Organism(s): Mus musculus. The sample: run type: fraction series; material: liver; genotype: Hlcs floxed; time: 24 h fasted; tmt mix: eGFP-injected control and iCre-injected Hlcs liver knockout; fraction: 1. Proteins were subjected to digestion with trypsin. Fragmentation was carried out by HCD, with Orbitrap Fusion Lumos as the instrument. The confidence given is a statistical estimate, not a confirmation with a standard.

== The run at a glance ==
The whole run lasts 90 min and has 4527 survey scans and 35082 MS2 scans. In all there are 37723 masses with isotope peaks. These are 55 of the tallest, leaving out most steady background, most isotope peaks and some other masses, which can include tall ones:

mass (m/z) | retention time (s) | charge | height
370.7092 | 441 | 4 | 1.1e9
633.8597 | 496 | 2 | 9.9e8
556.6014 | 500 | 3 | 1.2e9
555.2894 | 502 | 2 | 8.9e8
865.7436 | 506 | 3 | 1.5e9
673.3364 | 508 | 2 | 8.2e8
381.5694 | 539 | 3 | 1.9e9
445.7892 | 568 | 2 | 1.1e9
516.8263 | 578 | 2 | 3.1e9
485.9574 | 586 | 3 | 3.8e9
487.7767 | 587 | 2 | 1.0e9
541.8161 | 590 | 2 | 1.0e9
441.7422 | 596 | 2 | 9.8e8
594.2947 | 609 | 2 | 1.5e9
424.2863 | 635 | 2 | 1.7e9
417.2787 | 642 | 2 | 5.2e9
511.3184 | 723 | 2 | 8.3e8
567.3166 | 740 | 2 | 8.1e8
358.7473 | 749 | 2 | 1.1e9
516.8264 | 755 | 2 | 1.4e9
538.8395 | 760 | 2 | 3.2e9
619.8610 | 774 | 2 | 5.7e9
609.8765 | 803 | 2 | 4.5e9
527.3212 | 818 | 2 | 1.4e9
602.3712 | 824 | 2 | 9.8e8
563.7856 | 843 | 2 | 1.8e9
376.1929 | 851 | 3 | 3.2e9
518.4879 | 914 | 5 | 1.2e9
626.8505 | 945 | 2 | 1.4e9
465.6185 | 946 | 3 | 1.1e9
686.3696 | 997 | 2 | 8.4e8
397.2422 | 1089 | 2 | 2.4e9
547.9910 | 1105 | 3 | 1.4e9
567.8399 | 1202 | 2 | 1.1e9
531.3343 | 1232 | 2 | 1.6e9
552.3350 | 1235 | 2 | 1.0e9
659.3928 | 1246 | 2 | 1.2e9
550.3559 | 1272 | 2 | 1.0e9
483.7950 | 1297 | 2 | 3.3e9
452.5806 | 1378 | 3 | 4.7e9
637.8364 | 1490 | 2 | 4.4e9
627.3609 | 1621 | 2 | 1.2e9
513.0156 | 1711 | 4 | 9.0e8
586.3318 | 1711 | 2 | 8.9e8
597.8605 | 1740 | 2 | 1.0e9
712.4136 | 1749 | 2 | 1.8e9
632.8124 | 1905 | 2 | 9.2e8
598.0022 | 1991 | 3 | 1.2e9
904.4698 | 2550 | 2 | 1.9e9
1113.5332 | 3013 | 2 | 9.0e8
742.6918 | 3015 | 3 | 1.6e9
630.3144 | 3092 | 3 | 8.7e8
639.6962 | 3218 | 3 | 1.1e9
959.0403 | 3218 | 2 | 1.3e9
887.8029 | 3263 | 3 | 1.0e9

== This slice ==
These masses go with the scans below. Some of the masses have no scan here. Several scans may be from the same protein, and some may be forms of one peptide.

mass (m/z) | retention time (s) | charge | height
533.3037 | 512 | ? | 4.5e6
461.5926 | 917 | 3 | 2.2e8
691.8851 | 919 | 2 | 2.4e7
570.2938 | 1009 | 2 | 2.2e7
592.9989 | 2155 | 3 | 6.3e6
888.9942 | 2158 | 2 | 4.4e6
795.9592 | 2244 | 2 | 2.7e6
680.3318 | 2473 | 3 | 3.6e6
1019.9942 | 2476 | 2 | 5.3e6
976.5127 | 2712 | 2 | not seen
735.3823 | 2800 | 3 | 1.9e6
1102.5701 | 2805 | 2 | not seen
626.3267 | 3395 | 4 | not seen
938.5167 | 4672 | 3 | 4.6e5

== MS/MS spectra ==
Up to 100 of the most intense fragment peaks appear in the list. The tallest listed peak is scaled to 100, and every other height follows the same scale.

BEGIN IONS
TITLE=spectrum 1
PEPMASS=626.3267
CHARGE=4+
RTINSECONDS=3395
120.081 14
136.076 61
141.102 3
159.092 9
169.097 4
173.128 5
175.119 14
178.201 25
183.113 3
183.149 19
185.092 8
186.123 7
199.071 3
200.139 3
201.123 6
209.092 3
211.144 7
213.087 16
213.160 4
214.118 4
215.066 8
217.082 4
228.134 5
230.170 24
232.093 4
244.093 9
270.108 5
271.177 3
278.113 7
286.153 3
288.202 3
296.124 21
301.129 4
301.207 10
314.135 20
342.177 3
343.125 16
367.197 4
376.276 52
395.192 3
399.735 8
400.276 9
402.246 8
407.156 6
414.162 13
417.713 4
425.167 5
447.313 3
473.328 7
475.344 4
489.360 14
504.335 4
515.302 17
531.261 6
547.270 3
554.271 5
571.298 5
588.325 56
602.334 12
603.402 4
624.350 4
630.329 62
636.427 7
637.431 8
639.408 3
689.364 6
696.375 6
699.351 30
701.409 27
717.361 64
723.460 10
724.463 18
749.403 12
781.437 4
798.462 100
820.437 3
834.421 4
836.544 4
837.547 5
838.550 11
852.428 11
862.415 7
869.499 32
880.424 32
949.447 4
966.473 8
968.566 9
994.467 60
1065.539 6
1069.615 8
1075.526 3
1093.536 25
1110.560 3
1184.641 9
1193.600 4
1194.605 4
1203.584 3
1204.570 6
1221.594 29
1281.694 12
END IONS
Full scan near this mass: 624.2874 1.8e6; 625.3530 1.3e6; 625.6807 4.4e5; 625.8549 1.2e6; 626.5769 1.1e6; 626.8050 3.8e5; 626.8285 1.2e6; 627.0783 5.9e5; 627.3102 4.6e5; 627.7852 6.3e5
First choice: (+229.16)-AVDDSYNVQPDTVAPIWNLR (prob. 99%)
Ion assignments: 798.462 = y6; 717.361 = b5; 630.329 = b4; 136.076 = Y immonium; 994.467 = b7; 588.325 = y4; 880.424 = b6; 869.499 = y7; 699.351 = b5-H2O; 1221.594 = b9; 701.409 = y5; 1093.536 = b8; 230.170 = tag ion; 296.124 = internal-PDT-H2O; 314.135 = internal-PDT; 183.149 = internal-PI-CO; 515.302 = b3; 213.087 = internal-PD; 175.119 = y1; 602.334 = a4; 1281.694 = y11; 852.428 = a6; 301.207 = b1; 968.566 = y8; 400.276 = b2; 159.092 = W immonium; 1184.641 = y10; 185.092 = internal-PD-CO; 966.473 = a7; 399.735 = y6^2+; 1069.615 = y9; 402.246 = y3; 211.144 = internal-PI; 186.123 = internal-NV-CO; 278.113 = internal-YN; 862.415 = b6-H2O; 1204.570 = b9-NH3; 689.364 = a5; 696.375 = y12-H2O^2+; 1065.539 = a8; 201.123 = internal-TV; 228.134 = internal-VQ; 571.298 = y4-NH3; 173.128 = internal-TV-CO; 217.082 = internal-DT; 301.129 = internal-WN; 1194.605 = a9 isotope; 781.437 = y6-NH3; 169.097 = internal-AP; 624.350 = internal-PIWNL; 214.118 = internal-NV; 1193.600 = a9; 141.102 = internal-AP-CO; 1203.584 = b9-H2O; 199.071 = internal-DT-H2O; 288.202 = y2; 200.139 = internal-VQ-CO; 1075.526 = b8-H2O; 286.153 = y4-NH3^2+; 183.113 = internal-TV-H2O; 342.177 = internal-NVQ; 271.177 = y2-NH3

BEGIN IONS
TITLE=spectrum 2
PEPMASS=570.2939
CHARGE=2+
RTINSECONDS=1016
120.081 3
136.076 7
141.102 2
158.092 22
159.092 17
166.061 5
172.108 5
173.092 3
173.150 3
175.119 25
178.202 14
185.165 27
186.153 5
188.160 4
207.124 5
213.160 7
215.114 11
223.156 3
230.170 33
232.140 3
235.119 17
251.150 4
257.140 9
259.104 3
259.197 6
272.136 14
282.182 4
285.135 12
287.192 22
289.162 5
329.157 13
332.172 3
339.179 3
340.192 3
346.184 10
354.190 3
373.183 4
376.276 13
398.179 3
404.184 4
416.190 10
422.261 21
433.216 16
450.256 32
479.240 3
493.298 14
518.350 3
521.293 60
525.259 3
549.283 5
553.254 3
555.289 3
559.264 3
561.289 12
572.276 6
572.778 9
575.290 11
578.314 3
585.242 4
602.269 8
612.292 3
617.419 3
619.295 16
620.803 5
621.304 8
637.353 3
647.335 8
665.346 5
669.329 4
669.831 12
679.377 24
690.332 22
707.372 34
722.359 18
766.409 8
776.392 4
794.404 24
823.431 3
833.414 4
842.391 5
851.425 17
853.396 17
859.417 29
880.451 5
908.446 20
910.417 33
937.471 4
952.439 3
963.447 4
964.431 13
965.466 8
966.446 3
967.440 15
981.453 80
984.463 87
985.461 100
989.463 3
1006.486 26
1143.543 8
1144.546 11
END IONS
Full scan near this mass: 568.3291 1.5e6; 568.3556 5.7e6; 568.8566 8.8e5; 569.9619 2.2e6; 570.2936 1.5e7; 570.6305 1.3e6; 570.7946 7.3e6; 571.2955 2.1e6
First choice: (+229.16)-GYAWSGGGR (prob. 99%)
Ion assignments: 521.293 = b3; 707.372 = b4; 230.170 = tag ion; 450.256 = b2; 175.119 = y1; 794.404 = b5; 679.377 = a4; 690.332 = y7; 287.192 = b1; 158.092 = y1-NH3; 422.261 = a2; 908.446 = b7; 159.092 = W immonium; 851.425 = b6; 853.396 = y8; 619.295 = y6; 433.216 = y5; 272.136 = y3-NH3; 493.298 = a3; 329.157 = y4-NH3; 561.289 = parent-H2O^2+; 215.114 = y2-NH3; 416.190 = y5-NH3; 346.184 = y4; 602.269 = y6-NH3; 766.409 = a5; 965.466 = b8; 136.076 = Y immonium; 259.197 = a1; 880.451 = a7; 289.162 = y3; 833.414 = b6-H2O; 937.471 = a8; 776.392 = b5-H2O; 823.431 = a6; 259.104 = internal-SGGG; 232.140 = y2

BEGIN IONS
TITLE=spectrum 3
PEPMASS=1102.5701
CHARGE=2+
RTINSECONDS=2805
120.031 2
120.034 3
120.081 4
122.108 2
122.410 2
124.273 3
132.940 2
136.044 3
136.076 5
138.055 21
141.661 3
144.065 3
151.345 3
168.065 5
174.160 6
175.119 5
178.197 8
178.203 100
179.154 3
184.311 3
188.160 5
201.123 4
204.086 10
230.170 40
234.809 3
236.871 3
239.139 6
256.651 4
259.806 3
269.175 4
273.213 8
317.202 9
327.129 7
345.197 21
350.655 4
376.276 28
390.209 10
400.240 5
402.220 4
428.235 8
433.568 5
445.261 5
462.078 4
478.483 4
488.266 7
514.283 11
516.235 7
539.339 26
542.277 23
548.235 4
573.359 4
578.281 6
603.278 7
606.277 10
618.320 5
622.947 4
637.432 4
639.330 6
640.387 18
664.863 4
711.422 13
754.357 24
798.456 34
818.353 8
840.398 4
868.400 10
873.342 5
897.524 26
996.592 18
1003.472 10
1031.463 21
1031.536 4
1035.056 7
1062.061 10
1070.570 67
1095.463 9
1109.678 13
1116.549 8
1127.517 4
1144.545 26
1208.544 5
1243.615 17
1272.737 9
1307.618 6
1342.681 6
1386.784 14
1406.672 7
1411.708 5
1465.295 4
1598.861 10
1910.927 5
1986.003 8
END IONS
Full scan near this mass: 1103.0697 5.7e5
First choice: (+229.16)-DM(+15.99)NPDNYLVVSATYK(+229.16) (prob. 99%)
Ion assignments: 1070.570 = parent-CH4SO^2+; 230.170 = tag ion; 798.456 = y5; 376.276 = y1; 897.524 = y6; 1144.545 = b8-CH4SO; 539.339 = y2; 754.357 = b5-CH4SO; 542.277 = b3-CH4SO; 1031.463 = b7-CH4SO; 345.197 = b1; 996.592 = y7; 640.387 = y3; 1243.615 = b9-CH4SO; 1386.784 = y10; 711.422 = y4; 1109.678 = y8; 868.400 = b6-CH4SO; 1598.861 = y12; 606.277 = b3; 1272.737 = y9; 317.202 = a1; 1095.463 = b7; 818.353 = b5; 428.235 = b2-CH4SO; 327.129 = internal-NPD; 603.278 = internal-PDNYL; 1406.672 = b10; 1307.618 = b9; 639.330 = b4-CH4SO; 578.281 = a3; 1342.681 = b10-CH4SO; 1208.544 = b8; 136.076 = Y immonium

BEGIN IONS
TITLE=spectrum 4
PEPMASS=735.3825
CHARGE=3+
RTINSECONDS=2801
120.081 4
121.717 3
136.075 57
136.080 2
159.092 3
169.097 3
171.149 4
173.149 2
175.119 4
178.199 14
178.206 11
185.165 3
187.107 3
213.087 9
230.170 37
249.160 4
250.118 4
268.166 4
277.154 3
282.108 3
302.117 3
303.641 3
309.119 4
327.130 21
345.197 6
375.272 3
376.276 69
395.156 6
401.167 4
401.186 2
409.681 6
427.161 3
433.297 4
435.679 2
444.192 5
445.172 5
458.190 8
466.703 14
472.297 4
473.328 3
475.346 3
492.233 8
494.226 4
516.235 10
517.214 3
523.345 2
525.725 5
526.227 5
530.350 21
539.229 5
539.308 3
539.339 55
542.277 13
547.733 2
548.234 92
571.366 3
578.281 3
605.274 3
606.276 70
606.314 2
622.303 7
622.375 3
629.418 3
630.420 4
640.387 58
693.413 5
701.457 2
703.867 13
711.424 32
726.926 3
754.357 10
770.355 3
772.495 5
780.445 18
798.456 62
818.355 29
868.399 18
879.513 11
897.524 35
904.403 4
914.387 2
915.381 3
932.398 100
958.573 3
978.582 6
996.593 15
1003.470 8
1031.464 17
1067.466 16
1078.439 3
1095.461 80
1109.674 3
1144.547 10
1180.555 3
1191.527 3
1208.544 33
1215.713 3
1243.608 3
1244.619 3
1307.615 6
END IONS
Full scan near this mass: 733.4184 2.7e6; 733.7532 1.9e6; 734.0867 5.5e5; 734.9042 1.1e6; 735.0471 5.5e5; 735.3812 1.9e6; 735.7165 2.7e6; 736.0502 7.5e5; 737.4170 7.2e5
The same neutral mass as scan 3, in a different charge state and at about the same time. The peaks in common include scan 3's y1, y2, y3, y4, y5, y6, y7 and y8.
First choice: (+229.16)-DM(+15.99)NPDNYLVVSATYK(+229.16) (prob. 99%)
Ion assignments: 932.398 = b6; 1095.461 = b7; 606.276 = b3; 376.276 = y1; 798.456 = y5; 640.387 = y3; 136.075 = Y immonium; 539.339 = y2; 230.170 = tag ion; 897.524 = y6; 1208.544 = b8; 711.424 = y4; 818.355 = b5; 327.130 = internal-NPD; 868.399 = b6-CH4SO; 780.445 = y5-H2O; 1031.464 = b7-CH4SO; 1067.466 = a7; 996.593 = y7; 542.277 = b3-CH4SO; 879.513 = y6-H2O; 754.357 = b5-CH4SO; 1144.547 = b8-CH4SO; 213.087 = internal-PD; 492.233 = b2; 345.197 = b1; 978.582 = y7-H2O; 1307.615 = b9; 693.413 = y4-H2O; 904.403 = a6; 249.160 = internal-YL-CO; 578.281 = a3; 1180.555 = a8; 187.107 = internal-VS; 1078.439 = b7-NH3; 1109.674 = y8; 622.375 = y3-H2O; 1244.619 = b9-CH4SO isotope; 1191.527 = b8-NH3; 169.097 = internal-VS-H2O; 1243.608 = b9-CH4SO; 277.154 = internal-YL; 914.387 = b6-H2O

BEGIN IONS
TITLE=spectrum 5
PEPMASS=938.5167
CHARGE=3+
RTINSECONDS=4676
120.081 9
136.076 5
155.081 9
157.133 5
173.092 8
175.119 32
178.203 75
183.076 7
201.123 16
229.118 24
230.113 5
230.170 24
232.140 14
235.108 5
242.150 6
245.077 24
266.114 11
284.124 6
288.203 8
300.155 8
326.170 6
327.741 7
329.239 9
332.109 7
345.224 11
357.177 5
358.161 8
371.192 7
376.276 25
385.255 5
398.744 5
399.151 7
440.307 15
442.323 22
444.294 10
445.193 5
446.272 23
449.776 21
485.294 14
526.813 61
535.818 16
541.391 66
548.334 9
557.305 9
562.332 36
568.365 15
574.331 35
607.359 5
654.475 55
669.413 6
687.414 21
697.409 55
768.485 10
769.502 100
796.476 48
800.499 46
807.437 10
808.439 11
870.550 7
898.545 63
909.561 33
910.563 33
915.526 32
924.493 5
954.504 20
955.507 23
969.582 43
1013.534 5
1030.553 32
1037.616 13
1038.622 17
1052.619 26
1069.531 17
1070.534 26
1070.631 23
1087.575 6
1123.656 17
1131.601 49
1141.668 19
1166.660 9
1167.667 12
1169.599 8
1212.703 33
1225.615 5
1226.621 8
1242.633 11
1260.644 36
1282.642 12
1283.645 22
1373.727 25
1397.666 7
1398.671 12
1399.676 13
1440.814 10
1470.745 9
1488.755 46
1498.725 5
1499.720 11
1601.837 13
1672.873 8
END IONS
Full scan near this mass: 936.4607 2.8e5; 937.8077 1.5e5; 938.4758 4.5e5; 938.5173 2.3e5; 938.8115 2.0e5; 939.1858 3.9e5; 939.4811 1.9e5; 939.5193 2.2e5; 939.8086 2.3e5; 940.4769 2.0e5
First choice: (+229.16)-VLVLDEATAAIDLETDDLIQGTIR (prob. 99%)
Ion assignments: 769.502 = b5; 541.391 = b3; 898.545 = b6; 654.475 = b4; 1131.601 = y10; 800.499 = y7; 1488.755 = y13; 969.582 = b7; 1260.644 = y11; 574.331 = y5; 1212.703 = b10; 175.119 = y1; 1030.553 = y9; 915.526 = y8; 1052.619 = b8-H2O; 1373.727 = y12; 245.077 = internal-DE; 230.170 = tag ion; 229.118 = internal-LD; 446.272 = y4; 1070.631 = b8; 442.323 = b2; 687.414 = y6; 1141.668 = b9; 1123.656 = b9-H2O; 201.123 = internal-LD-CO; 1601.837 = y14; 1242.633 = y11-H2O; 1440.814 = b12; 329.239 = b1; 557.305 = y5-NH3; 1470.745 = y13-H2O; 155.081 = internal-AT-H2O; 288.203 = y2; 1672.873 = y15; 300.155 = internal-AID; 173.092 = internal-AT; 358.161 = internal-LDE; 332.109 = internal-TDD; 870.550 = a6; 371.192 = internal-AAID; 242.150 = internal-IQ; 1013.534 = y9-NH3; 445.193 = internal-TDDL

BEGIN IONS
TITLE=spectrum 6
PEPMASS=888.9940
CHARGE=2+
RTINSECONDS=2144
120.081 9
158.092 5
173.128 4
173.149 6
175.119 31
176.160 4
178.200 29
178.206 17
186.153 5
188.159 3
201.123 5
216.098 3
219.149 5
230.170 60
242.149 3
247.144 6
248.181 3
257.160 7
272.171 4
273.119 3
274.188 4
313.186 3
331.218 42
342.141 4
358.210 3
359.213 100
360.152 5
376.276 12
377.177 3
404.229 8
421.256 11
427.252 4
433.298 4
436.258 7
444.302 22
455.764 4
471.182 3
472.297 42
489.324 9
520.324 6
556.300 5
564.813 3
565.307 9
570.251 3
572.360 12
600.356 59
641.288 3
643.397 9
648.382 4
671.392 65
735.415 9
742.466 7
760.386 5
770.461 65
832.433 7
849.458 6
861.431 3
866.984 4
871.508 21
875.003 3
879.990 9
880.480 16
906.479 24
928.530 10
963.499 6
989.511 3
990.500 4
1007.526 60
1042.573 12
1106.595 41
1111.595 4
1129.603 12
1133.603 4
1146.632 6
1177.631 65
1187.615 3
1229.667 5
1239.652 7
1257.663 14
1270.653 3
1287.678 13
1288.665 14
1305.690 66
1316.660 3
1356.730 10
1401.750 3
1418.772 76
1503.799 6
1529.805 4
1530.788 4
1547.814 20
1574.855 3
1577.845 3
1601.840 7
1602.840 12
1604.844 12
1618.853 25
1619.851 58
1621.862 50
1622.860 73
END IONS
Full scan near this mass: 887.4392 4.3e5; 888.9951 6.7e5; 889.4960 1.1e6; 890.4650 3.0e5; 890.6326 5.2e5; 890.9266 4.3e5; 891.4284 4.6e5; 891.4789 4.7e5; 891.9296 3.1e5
First choice: (+229.16)-EIQAVTGNSQVFVR (prob. 99%)
Ion assignments: 359.213 = b1; 1418.772 = y13; 1305.690 = y12; 671.392 = b4; 770.461 = b5; 1177.631 = y11; 1007.526 = y9; 230.170 = tag ion; 600.356 = b3; 331.218 = a1; 472.297 = b2; 1106.595 = y10; 175.119 = y1; 906.479 = y8; 444.302 = a2; 871.508 = b6; 880.480 = parent-NH3^2+; 1257.663 = b10; 1288.665 = y12-NH3; 1287.678 = y12-H2O; 1129.603 = b9; 1042.573 = b8; 572.360 = a3; 421.256 = y3; 928.530 = b7; 1356.730 = b11; 643.397 = a4; 879.990 = parent-H2O^2+; 120.081 = F immonium; 735.415 = y6; 404.229 = y3-NH3; 257.160 = y2-NH3; 832.433 = y7-NH3; 742.466 = a5; 1239.652 = b10-H2O; 849.458 = y7; 247.144 = internal-VF; 520.324 = y4; 1503.799 = b12; 219.149 = internal-VF-CO; 1229.667 = a10; 158.092 = y1-NH3; 360.152 = internal-TGNS; 201.123 = internal-VT; 1111.595 = b9-H2O; 648.382 = y5; 173.128 = internal-VT-CO; 274.188 = y2; 990.500 = y9-NH3; 1401.750 = y13-NH3; 216.098 = internal-SQ; 989.511 = y9-H2O; 273.119 = internal-TGN; 242.149 = internal-IQ; 313.186 = internal-IQA

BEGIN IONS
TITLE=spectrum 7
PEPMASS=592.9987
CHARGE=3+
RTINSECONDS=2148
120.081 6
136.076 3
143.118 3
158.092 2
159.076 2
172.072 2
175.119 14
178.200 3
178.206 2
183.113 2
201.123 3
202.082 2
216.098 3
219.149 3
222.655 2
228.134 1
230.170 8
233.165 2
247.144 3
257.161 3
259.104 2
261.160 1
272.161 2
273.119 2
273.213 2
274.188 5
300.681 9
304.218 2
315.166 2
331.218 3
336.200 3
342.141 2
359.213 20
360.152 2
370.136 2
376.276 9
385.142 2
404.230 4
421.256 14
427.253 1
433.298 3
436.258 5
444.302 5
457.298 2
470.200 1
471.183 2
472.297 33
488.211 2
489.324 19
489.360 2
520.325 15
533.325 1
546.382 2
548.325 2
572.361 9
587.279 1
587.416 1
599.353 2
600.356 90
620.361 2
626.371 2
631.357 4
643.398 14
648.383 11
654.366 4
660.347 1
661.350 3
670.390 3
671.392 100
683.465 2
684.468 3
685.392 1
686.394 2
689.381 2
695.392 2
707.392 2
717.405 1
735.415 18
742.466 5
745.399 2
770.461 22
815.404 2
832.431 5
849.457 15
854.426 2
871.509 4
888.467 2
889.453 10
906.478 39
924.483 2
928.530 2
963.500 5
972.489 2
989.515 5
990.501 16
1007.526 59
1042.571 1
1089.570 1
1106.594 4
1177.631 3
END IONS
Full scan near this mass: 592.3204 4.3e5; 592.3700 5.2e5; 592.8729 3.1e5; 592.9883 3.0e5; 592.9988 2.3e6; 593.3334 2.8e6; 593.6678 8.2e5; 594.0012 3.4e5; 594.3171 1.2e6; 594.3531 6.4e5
The same neutral mass as scan 6, in a different charge state and at about the same time. Shared peaks include scan 6's y4, y5, y6, y7, y8, y9, y10 and y11.
First choice: (+229.16)-EIQAVTGNSQVFVR (prob. 99%)
Ion assignments: 671.392 = b4; 600.356 = b3; 1007.526 = y9; 906.478 = y8; 472.297 = b2; 770.461 = b5; 359.213 = b1; 735.415 = y6; 990.501 = y9-NH3; 849.457 = y7; 520.325 = y4; 175.119 = y1; 421.256 = y3; 643.398 = a4; 648.383 = y5; 889.453 = y8-NH3; 572.361 = a3; 230.170 = tag ion; 120.081 = F immonium; 444.302 = a2; 832.431 = y7-NH3; 989.515 = y9-H2O; 742.466 = a5; 274.188 = y2; 871.509 = b6; 631.357 = y5-NH3; 1106.594 = y10; 654.366 = b4-NH3; 404.230 = y3-NH3; 331.218 = a1; 201.123 = internal-VT; 216.098 = internal-SQ; 257.161 = y2-NH3; 219.149 = internal-VF-CO; 247.144 = internal-VF; 1177.631 = y11; 928.530 = b7; 159.076 = internal-TG; 183.113 = internal-VT-H2O; 360.152 = internal-TGNS; 273.119 = internal-TGN; 259.104 = internal-GNS; 202.082 = internal-NS; 888.467 = y8-H2O; 158.092 = y1-NH3; 172.072 = internal-GN; 315.166 = internal-SQV; 272.161 = internal-AVT; 1042.571 = b8; 717.405 = y6-H2O; 228.134 = internal-QV; 1089.570 = y10-NH3

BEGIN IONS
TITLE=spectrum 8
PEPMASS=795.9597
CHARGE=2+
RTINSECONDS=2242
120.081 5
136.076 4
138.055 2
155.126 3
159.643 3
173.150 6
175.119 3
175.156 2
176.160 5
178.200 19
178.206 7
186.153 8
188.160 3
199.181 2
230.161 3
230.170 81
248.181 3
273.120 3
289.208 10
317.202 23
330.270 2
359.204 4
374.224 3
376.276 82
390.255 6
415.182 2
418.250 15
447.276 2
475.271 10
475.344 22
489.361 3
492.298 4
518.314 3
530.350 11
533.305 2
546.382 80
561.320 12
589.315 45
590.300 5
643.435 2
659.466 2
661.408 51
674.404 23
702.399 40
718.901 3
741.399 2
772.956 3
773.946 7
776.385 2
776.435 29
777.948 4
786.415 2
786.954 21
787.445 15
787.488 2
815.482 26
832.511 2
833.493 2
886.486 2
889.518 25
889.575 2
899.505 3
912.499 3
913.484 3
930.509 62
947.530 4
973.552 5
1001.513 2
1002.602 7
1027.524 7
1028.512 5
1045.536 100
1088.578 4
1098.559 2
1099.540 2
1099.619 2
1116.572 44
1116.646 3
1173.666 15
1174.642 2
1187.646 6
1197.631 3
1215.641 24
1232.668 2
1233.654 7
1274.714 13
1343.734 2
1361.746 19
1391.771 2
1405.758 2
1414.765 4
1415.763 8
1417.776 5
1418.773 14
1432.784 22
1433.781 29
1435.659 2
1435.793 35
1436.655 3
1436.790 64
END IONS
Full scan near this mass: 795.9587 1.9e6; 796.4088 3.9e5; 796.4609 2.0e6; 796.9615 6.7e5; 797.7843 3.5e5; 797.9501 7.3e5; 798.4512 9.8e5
First choice: (+229.16)-STGNLLDDAVK(+229.16) (prob. 99%)
Ion assignments: 1045.536 = b8; 376.276 = y1; 230.170 = tag ion; 546.382 = y3; 930.509 = b7; 661.408 = y4; 589.315 = b4; 1116.572 = b9; 702.399 = b5; 776.435 = y5; 815.482 = b6; 889.518 = y6; 1215.641 = b10; 317.202 = b1; 674.404 = a5; 475.344 = y2; 786.954 = parent-H2O^2+; 418.250 = b2; 1173.666 = y9; 787.445 = parent-NH3^2+; 1274.714 = y10; 561.320 = a4; 475.271 = b3; 289.208 = a1; 1027.524 = b8-H2O; 1002.602 = y7; 390.255 = a2; 1187.646 = a10; 1028.512 = b8-NH3; 1088.578 = a9; 1116.646 = y8; 912.499 = b7-H2O; 273.120 = internal-TGN; 1197.631 = b10-H2O; 913.484 = b7-NH3; 787.488 = a6; 1099.619 = y8-NH3; 1099.540 = b9-NH3; 447.276 = a3; 1098.559 = b9-H2O; 415.182 = internal-LDDA

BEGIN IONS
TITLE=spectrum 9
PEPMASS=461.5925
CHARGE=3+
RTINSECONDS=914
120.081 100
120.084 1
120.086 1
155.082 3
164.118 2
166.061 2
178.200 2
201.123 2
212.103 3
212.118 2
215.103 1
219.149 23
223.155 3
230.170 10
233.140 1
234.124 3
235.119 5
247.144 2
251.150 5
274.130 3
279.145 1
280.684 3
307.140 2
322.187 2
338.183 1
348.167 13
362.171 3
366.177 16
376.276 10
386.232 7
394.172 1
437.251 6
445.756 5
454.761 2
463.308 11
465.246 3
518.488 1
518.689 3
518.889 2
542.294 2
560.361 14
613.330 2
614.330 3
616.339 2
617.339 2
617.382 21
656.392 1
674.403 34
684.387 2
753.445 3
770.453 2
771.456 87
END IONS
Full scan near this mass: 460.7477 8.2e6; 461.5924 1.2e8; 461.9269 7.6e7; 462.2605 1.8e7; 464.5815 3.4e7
First choice: FVDLHPGGPSK(+229.16) (prob. 99%)
Ion assignments: 120.081 = F immonium; 771.456 = y6; 674.403 = y5; 219.149 = a2; 617.382 = y4; 366.177 = internal-DLH; 560.361 = y3; 463.308 = y2; 376.276 = y1; 230.170 = tag ion; 386.232 = y6^2+; 445.756 = y7-H2O^2+; 235.119 = internal-HP; 251.150 = internal-LH; 223.155 = y2-H2O^2+; 212.103 = internal-PGG; 753.445 = y6-H2O; 280.684 = y3^2+; 155.082 = internal-PG; 362.171 = b3; 465.246 = internal-VDLH; 247.144 = b2; 454.761 = y7^2+; 215.103 = internal-VD; 656.392 = y5-H2O

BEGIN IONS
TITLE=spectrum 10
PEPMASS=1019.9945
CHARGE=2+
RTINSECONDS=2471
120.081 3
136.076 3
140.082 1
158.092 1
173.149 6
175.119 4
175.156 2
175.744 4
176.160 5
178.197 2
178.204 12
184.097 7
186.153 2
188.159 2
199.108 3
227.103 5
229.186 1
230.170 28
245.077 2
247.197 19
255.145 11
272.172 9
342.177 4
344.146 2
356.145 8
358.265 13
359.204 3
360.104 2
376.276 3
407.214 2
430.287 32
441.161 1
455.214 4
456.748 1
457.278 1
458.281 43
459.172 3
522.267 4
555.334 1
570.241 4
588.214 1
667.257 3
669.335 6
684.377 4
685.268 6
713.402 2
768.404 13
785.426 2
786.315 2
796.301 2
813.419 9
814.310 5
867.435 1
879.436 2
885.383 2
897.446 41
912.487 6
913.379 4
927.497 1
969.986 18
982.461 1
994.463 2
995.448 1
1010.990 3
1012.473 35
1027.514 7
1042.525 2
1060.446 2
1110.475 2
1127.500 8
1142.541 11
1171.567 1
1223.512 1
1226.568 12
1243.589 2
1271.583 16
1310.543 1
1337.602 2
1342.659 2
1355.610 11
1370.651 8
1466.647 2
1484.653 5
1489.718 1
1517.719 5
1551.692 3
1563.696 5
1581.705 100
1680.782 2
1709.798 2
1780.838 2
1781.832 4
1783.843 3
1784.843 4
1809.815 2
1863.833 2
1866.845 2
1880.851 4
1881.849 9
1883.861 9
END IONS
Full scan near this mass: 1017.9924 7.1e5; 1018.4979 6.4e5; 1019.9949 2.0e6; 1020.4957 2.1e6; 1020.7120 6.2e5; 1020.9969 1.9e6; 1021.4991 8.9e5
First choice: (+229.16)-K(+100.02)PEEVDDEVFYSPR (prob. 90%)
Ion assignments: 1581.705 = y13; 458.281 = b1; 897.446 = y7; 1012.473 = y8; 430.287 = a1; 230.170 = tag ion; 1271.583 = b8; 768.404 = y6; 1226.568 = y10; 1355.610 = y11; 1142.541 = b7; 255.145 = y2-NH3; 272.172 = y2; 813.419 = b4; 1370.651 = b9; 1127.500 = y9; 356.145 = internal-PEE; 1027.514 = b6; 685.268 = internal-PEEVDD; 912.487 = b5; 669.335 = y5; 1563.696 = y13-H2O; 1484.653 = y12; 227.103 = internal-PE; 1517.719 = b10; 570.241 = internal-PEEVD; 684.377 = b3; 455.214 = internal-PEEV; 522.267 = y4; 342.177 = y3-NH3; 175.119 = y1; 359.204 = y3; 136.076 = Y immonium; 459.172 = internal-EVDD; 199.108 = internal-PE-CO; 120.081 = F immonium; 1010.990 = parent-H2O^2+; 1337.602 = y11-H2O; 1342.659 = a9; 879.436 = y7-H2O; 360.104 = internal-DDE; 785.426 = a4; 1466.647 = y12-H2O; 344.146 = internal-EVD; 1680.782 = b11; 1110.475 = y9-NH3; 994.463 = y8-H2O; 1243.589 = a8; 245.077 = internal-DE; 1489.718 = a10; 158.092 = y1-NH3; 995.448 = y8-NH3; 555.334 = b2

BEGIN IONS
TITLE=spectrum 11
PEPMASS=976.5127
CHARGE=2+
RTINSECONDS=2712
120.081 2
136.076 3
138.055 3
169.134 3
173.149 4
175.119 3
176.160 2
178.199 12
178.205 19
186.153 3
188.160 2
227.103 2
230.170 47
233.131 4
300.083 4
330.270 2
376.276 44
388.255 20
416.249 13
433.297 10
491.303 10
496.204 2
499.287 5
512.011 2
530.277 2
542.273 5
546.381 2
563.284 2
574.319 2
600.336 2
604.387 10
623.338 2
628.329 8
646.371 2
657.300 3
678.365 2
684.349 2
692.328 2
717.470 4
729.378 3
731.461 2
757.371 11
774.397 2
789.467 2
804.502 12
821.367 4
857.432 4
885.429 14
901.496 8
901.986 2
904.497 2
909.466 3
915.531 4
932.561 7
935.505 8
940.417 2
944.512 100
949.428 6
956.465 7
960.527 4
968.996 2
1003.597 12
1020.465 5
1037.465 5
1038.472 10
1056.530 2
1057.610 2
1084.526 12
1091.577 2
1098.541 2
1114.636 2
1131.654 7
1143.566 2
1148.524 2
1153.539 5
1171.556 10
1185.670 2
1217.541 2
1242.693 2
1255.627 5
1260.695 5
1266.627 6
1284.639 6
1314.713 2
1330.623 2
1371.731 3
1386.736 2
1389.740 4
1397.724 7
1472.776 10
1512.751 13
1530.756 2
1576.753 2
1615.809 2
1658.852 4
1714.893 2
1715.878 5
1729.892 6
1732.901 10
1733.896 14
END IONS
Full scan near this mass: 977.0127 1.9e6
First choice: (+229.16)-WM(+15.99)EEQAQSLIDK(+229.16) (prob. 99%)
Ion assignments: 944.512 = parent-CH4SO^2+; 230.170 = tag ion; 376.276 = y1; 388.255 = a1; 885.429 = b5-CH4SO; 416.249 = b1; 1512.751 = b11-CH4SO; 1003.597 = y7; 804.502 = y5; 1084.526 = b7-CH4SO; 757.371 = b4-CH4SO; 491.303 = y2; 604.387 = y3; 1472.776 = y11-CH4SO; 1171.556 = b8-CH4SO; 628.329 = b3-CH4SO; 1397.724 = b10-CH4SO; 932.561 = y6; 1131.654 = y8; 956.465 = b6-CH4SO; 949.428 = b5; 1284.639 = b9-CH4SO; 499.287 = b2-CH4SO; 1260.695 = y9; 1020.465 = b6; 717.470 = y4; 1389.740 = y10; 821.367 = b4; 915.531 = y6-NH3; 1371.731 = y10-H2O; 563.284 = b2; 1148.524 = b7; 1242.693 = y9-H2O; 1114.636 = y8-NH3; 692.328 = b3; 1576.753 = b11; 1217.541 = b8-H2O; 1330.623 = b9-H2O

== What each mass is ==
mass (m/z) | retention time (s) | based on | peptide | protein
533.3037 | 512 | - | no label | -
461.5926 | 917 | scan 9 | FVDLHPGGPSK(+229.16) | Suox
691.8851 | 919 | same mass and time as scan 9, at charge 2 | FVDLHPGGPSK(+229.16) | Suox
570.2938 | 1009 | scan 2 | (+229.16)-GYAWSGGGR | Suox
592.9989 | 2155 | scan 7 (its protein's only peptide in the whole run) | (+229.16)-EIQAVTGNSQVFVR | Rdh11 (rests on one peptide)
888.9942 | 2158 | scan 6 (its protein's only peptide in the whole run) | (+229.16)-EIQAVTGNSQVFVR | Rdh11 (rests on one peptide)
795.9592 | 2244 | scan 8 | (+229.16)-STGNLLDDAVK(+229.16) | Gas2
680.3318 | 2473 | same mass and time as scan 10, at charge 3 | (+229.16)-K(+100.02)PEEVDDEVFYSPR | Otc
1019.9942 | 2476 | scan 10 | (+229.16)-K(+100.02)PEEVDDEVFYSPR | Otc
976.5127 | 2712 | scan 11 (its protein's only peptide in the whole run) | (+229.16)-WM(+15.99)EEQAQSLIDK(+229.16) | Snrpc (rests on one peptide)
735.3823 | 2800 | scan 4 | (+229.16)-DM(+15.99)NPDNYLVVSATYK(+229.16) | Gas2
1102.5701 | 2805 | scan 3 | (+229.16)-DM(+15.99)NPDNYLVVSATYK(+229.16) | Gas2
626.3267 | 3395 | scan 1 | (+229.16)-AVDDSYNVQPDTVAPIWNLR | Suox
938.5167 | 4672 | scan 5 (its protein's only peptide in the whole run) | (+229.16)-VLVLDEATAAIDLETDDLIQGTIR | Abcc3 (rests on one peptide)

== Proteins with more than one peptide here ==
- Scans 1, 2 and 9: 3 peptides of Sulfite oxidase, mitochondrial (Suox, Q8R086). These scans cover residues 115-125, 448-456 and 511-530 of its 546 residues.
- Scans 3, 4 and 8: 2 peptides of Growth arrest-specific protein 2 (Gas2, P11862). These scans cover residues 198-208 and 294-308 of its 314 residues.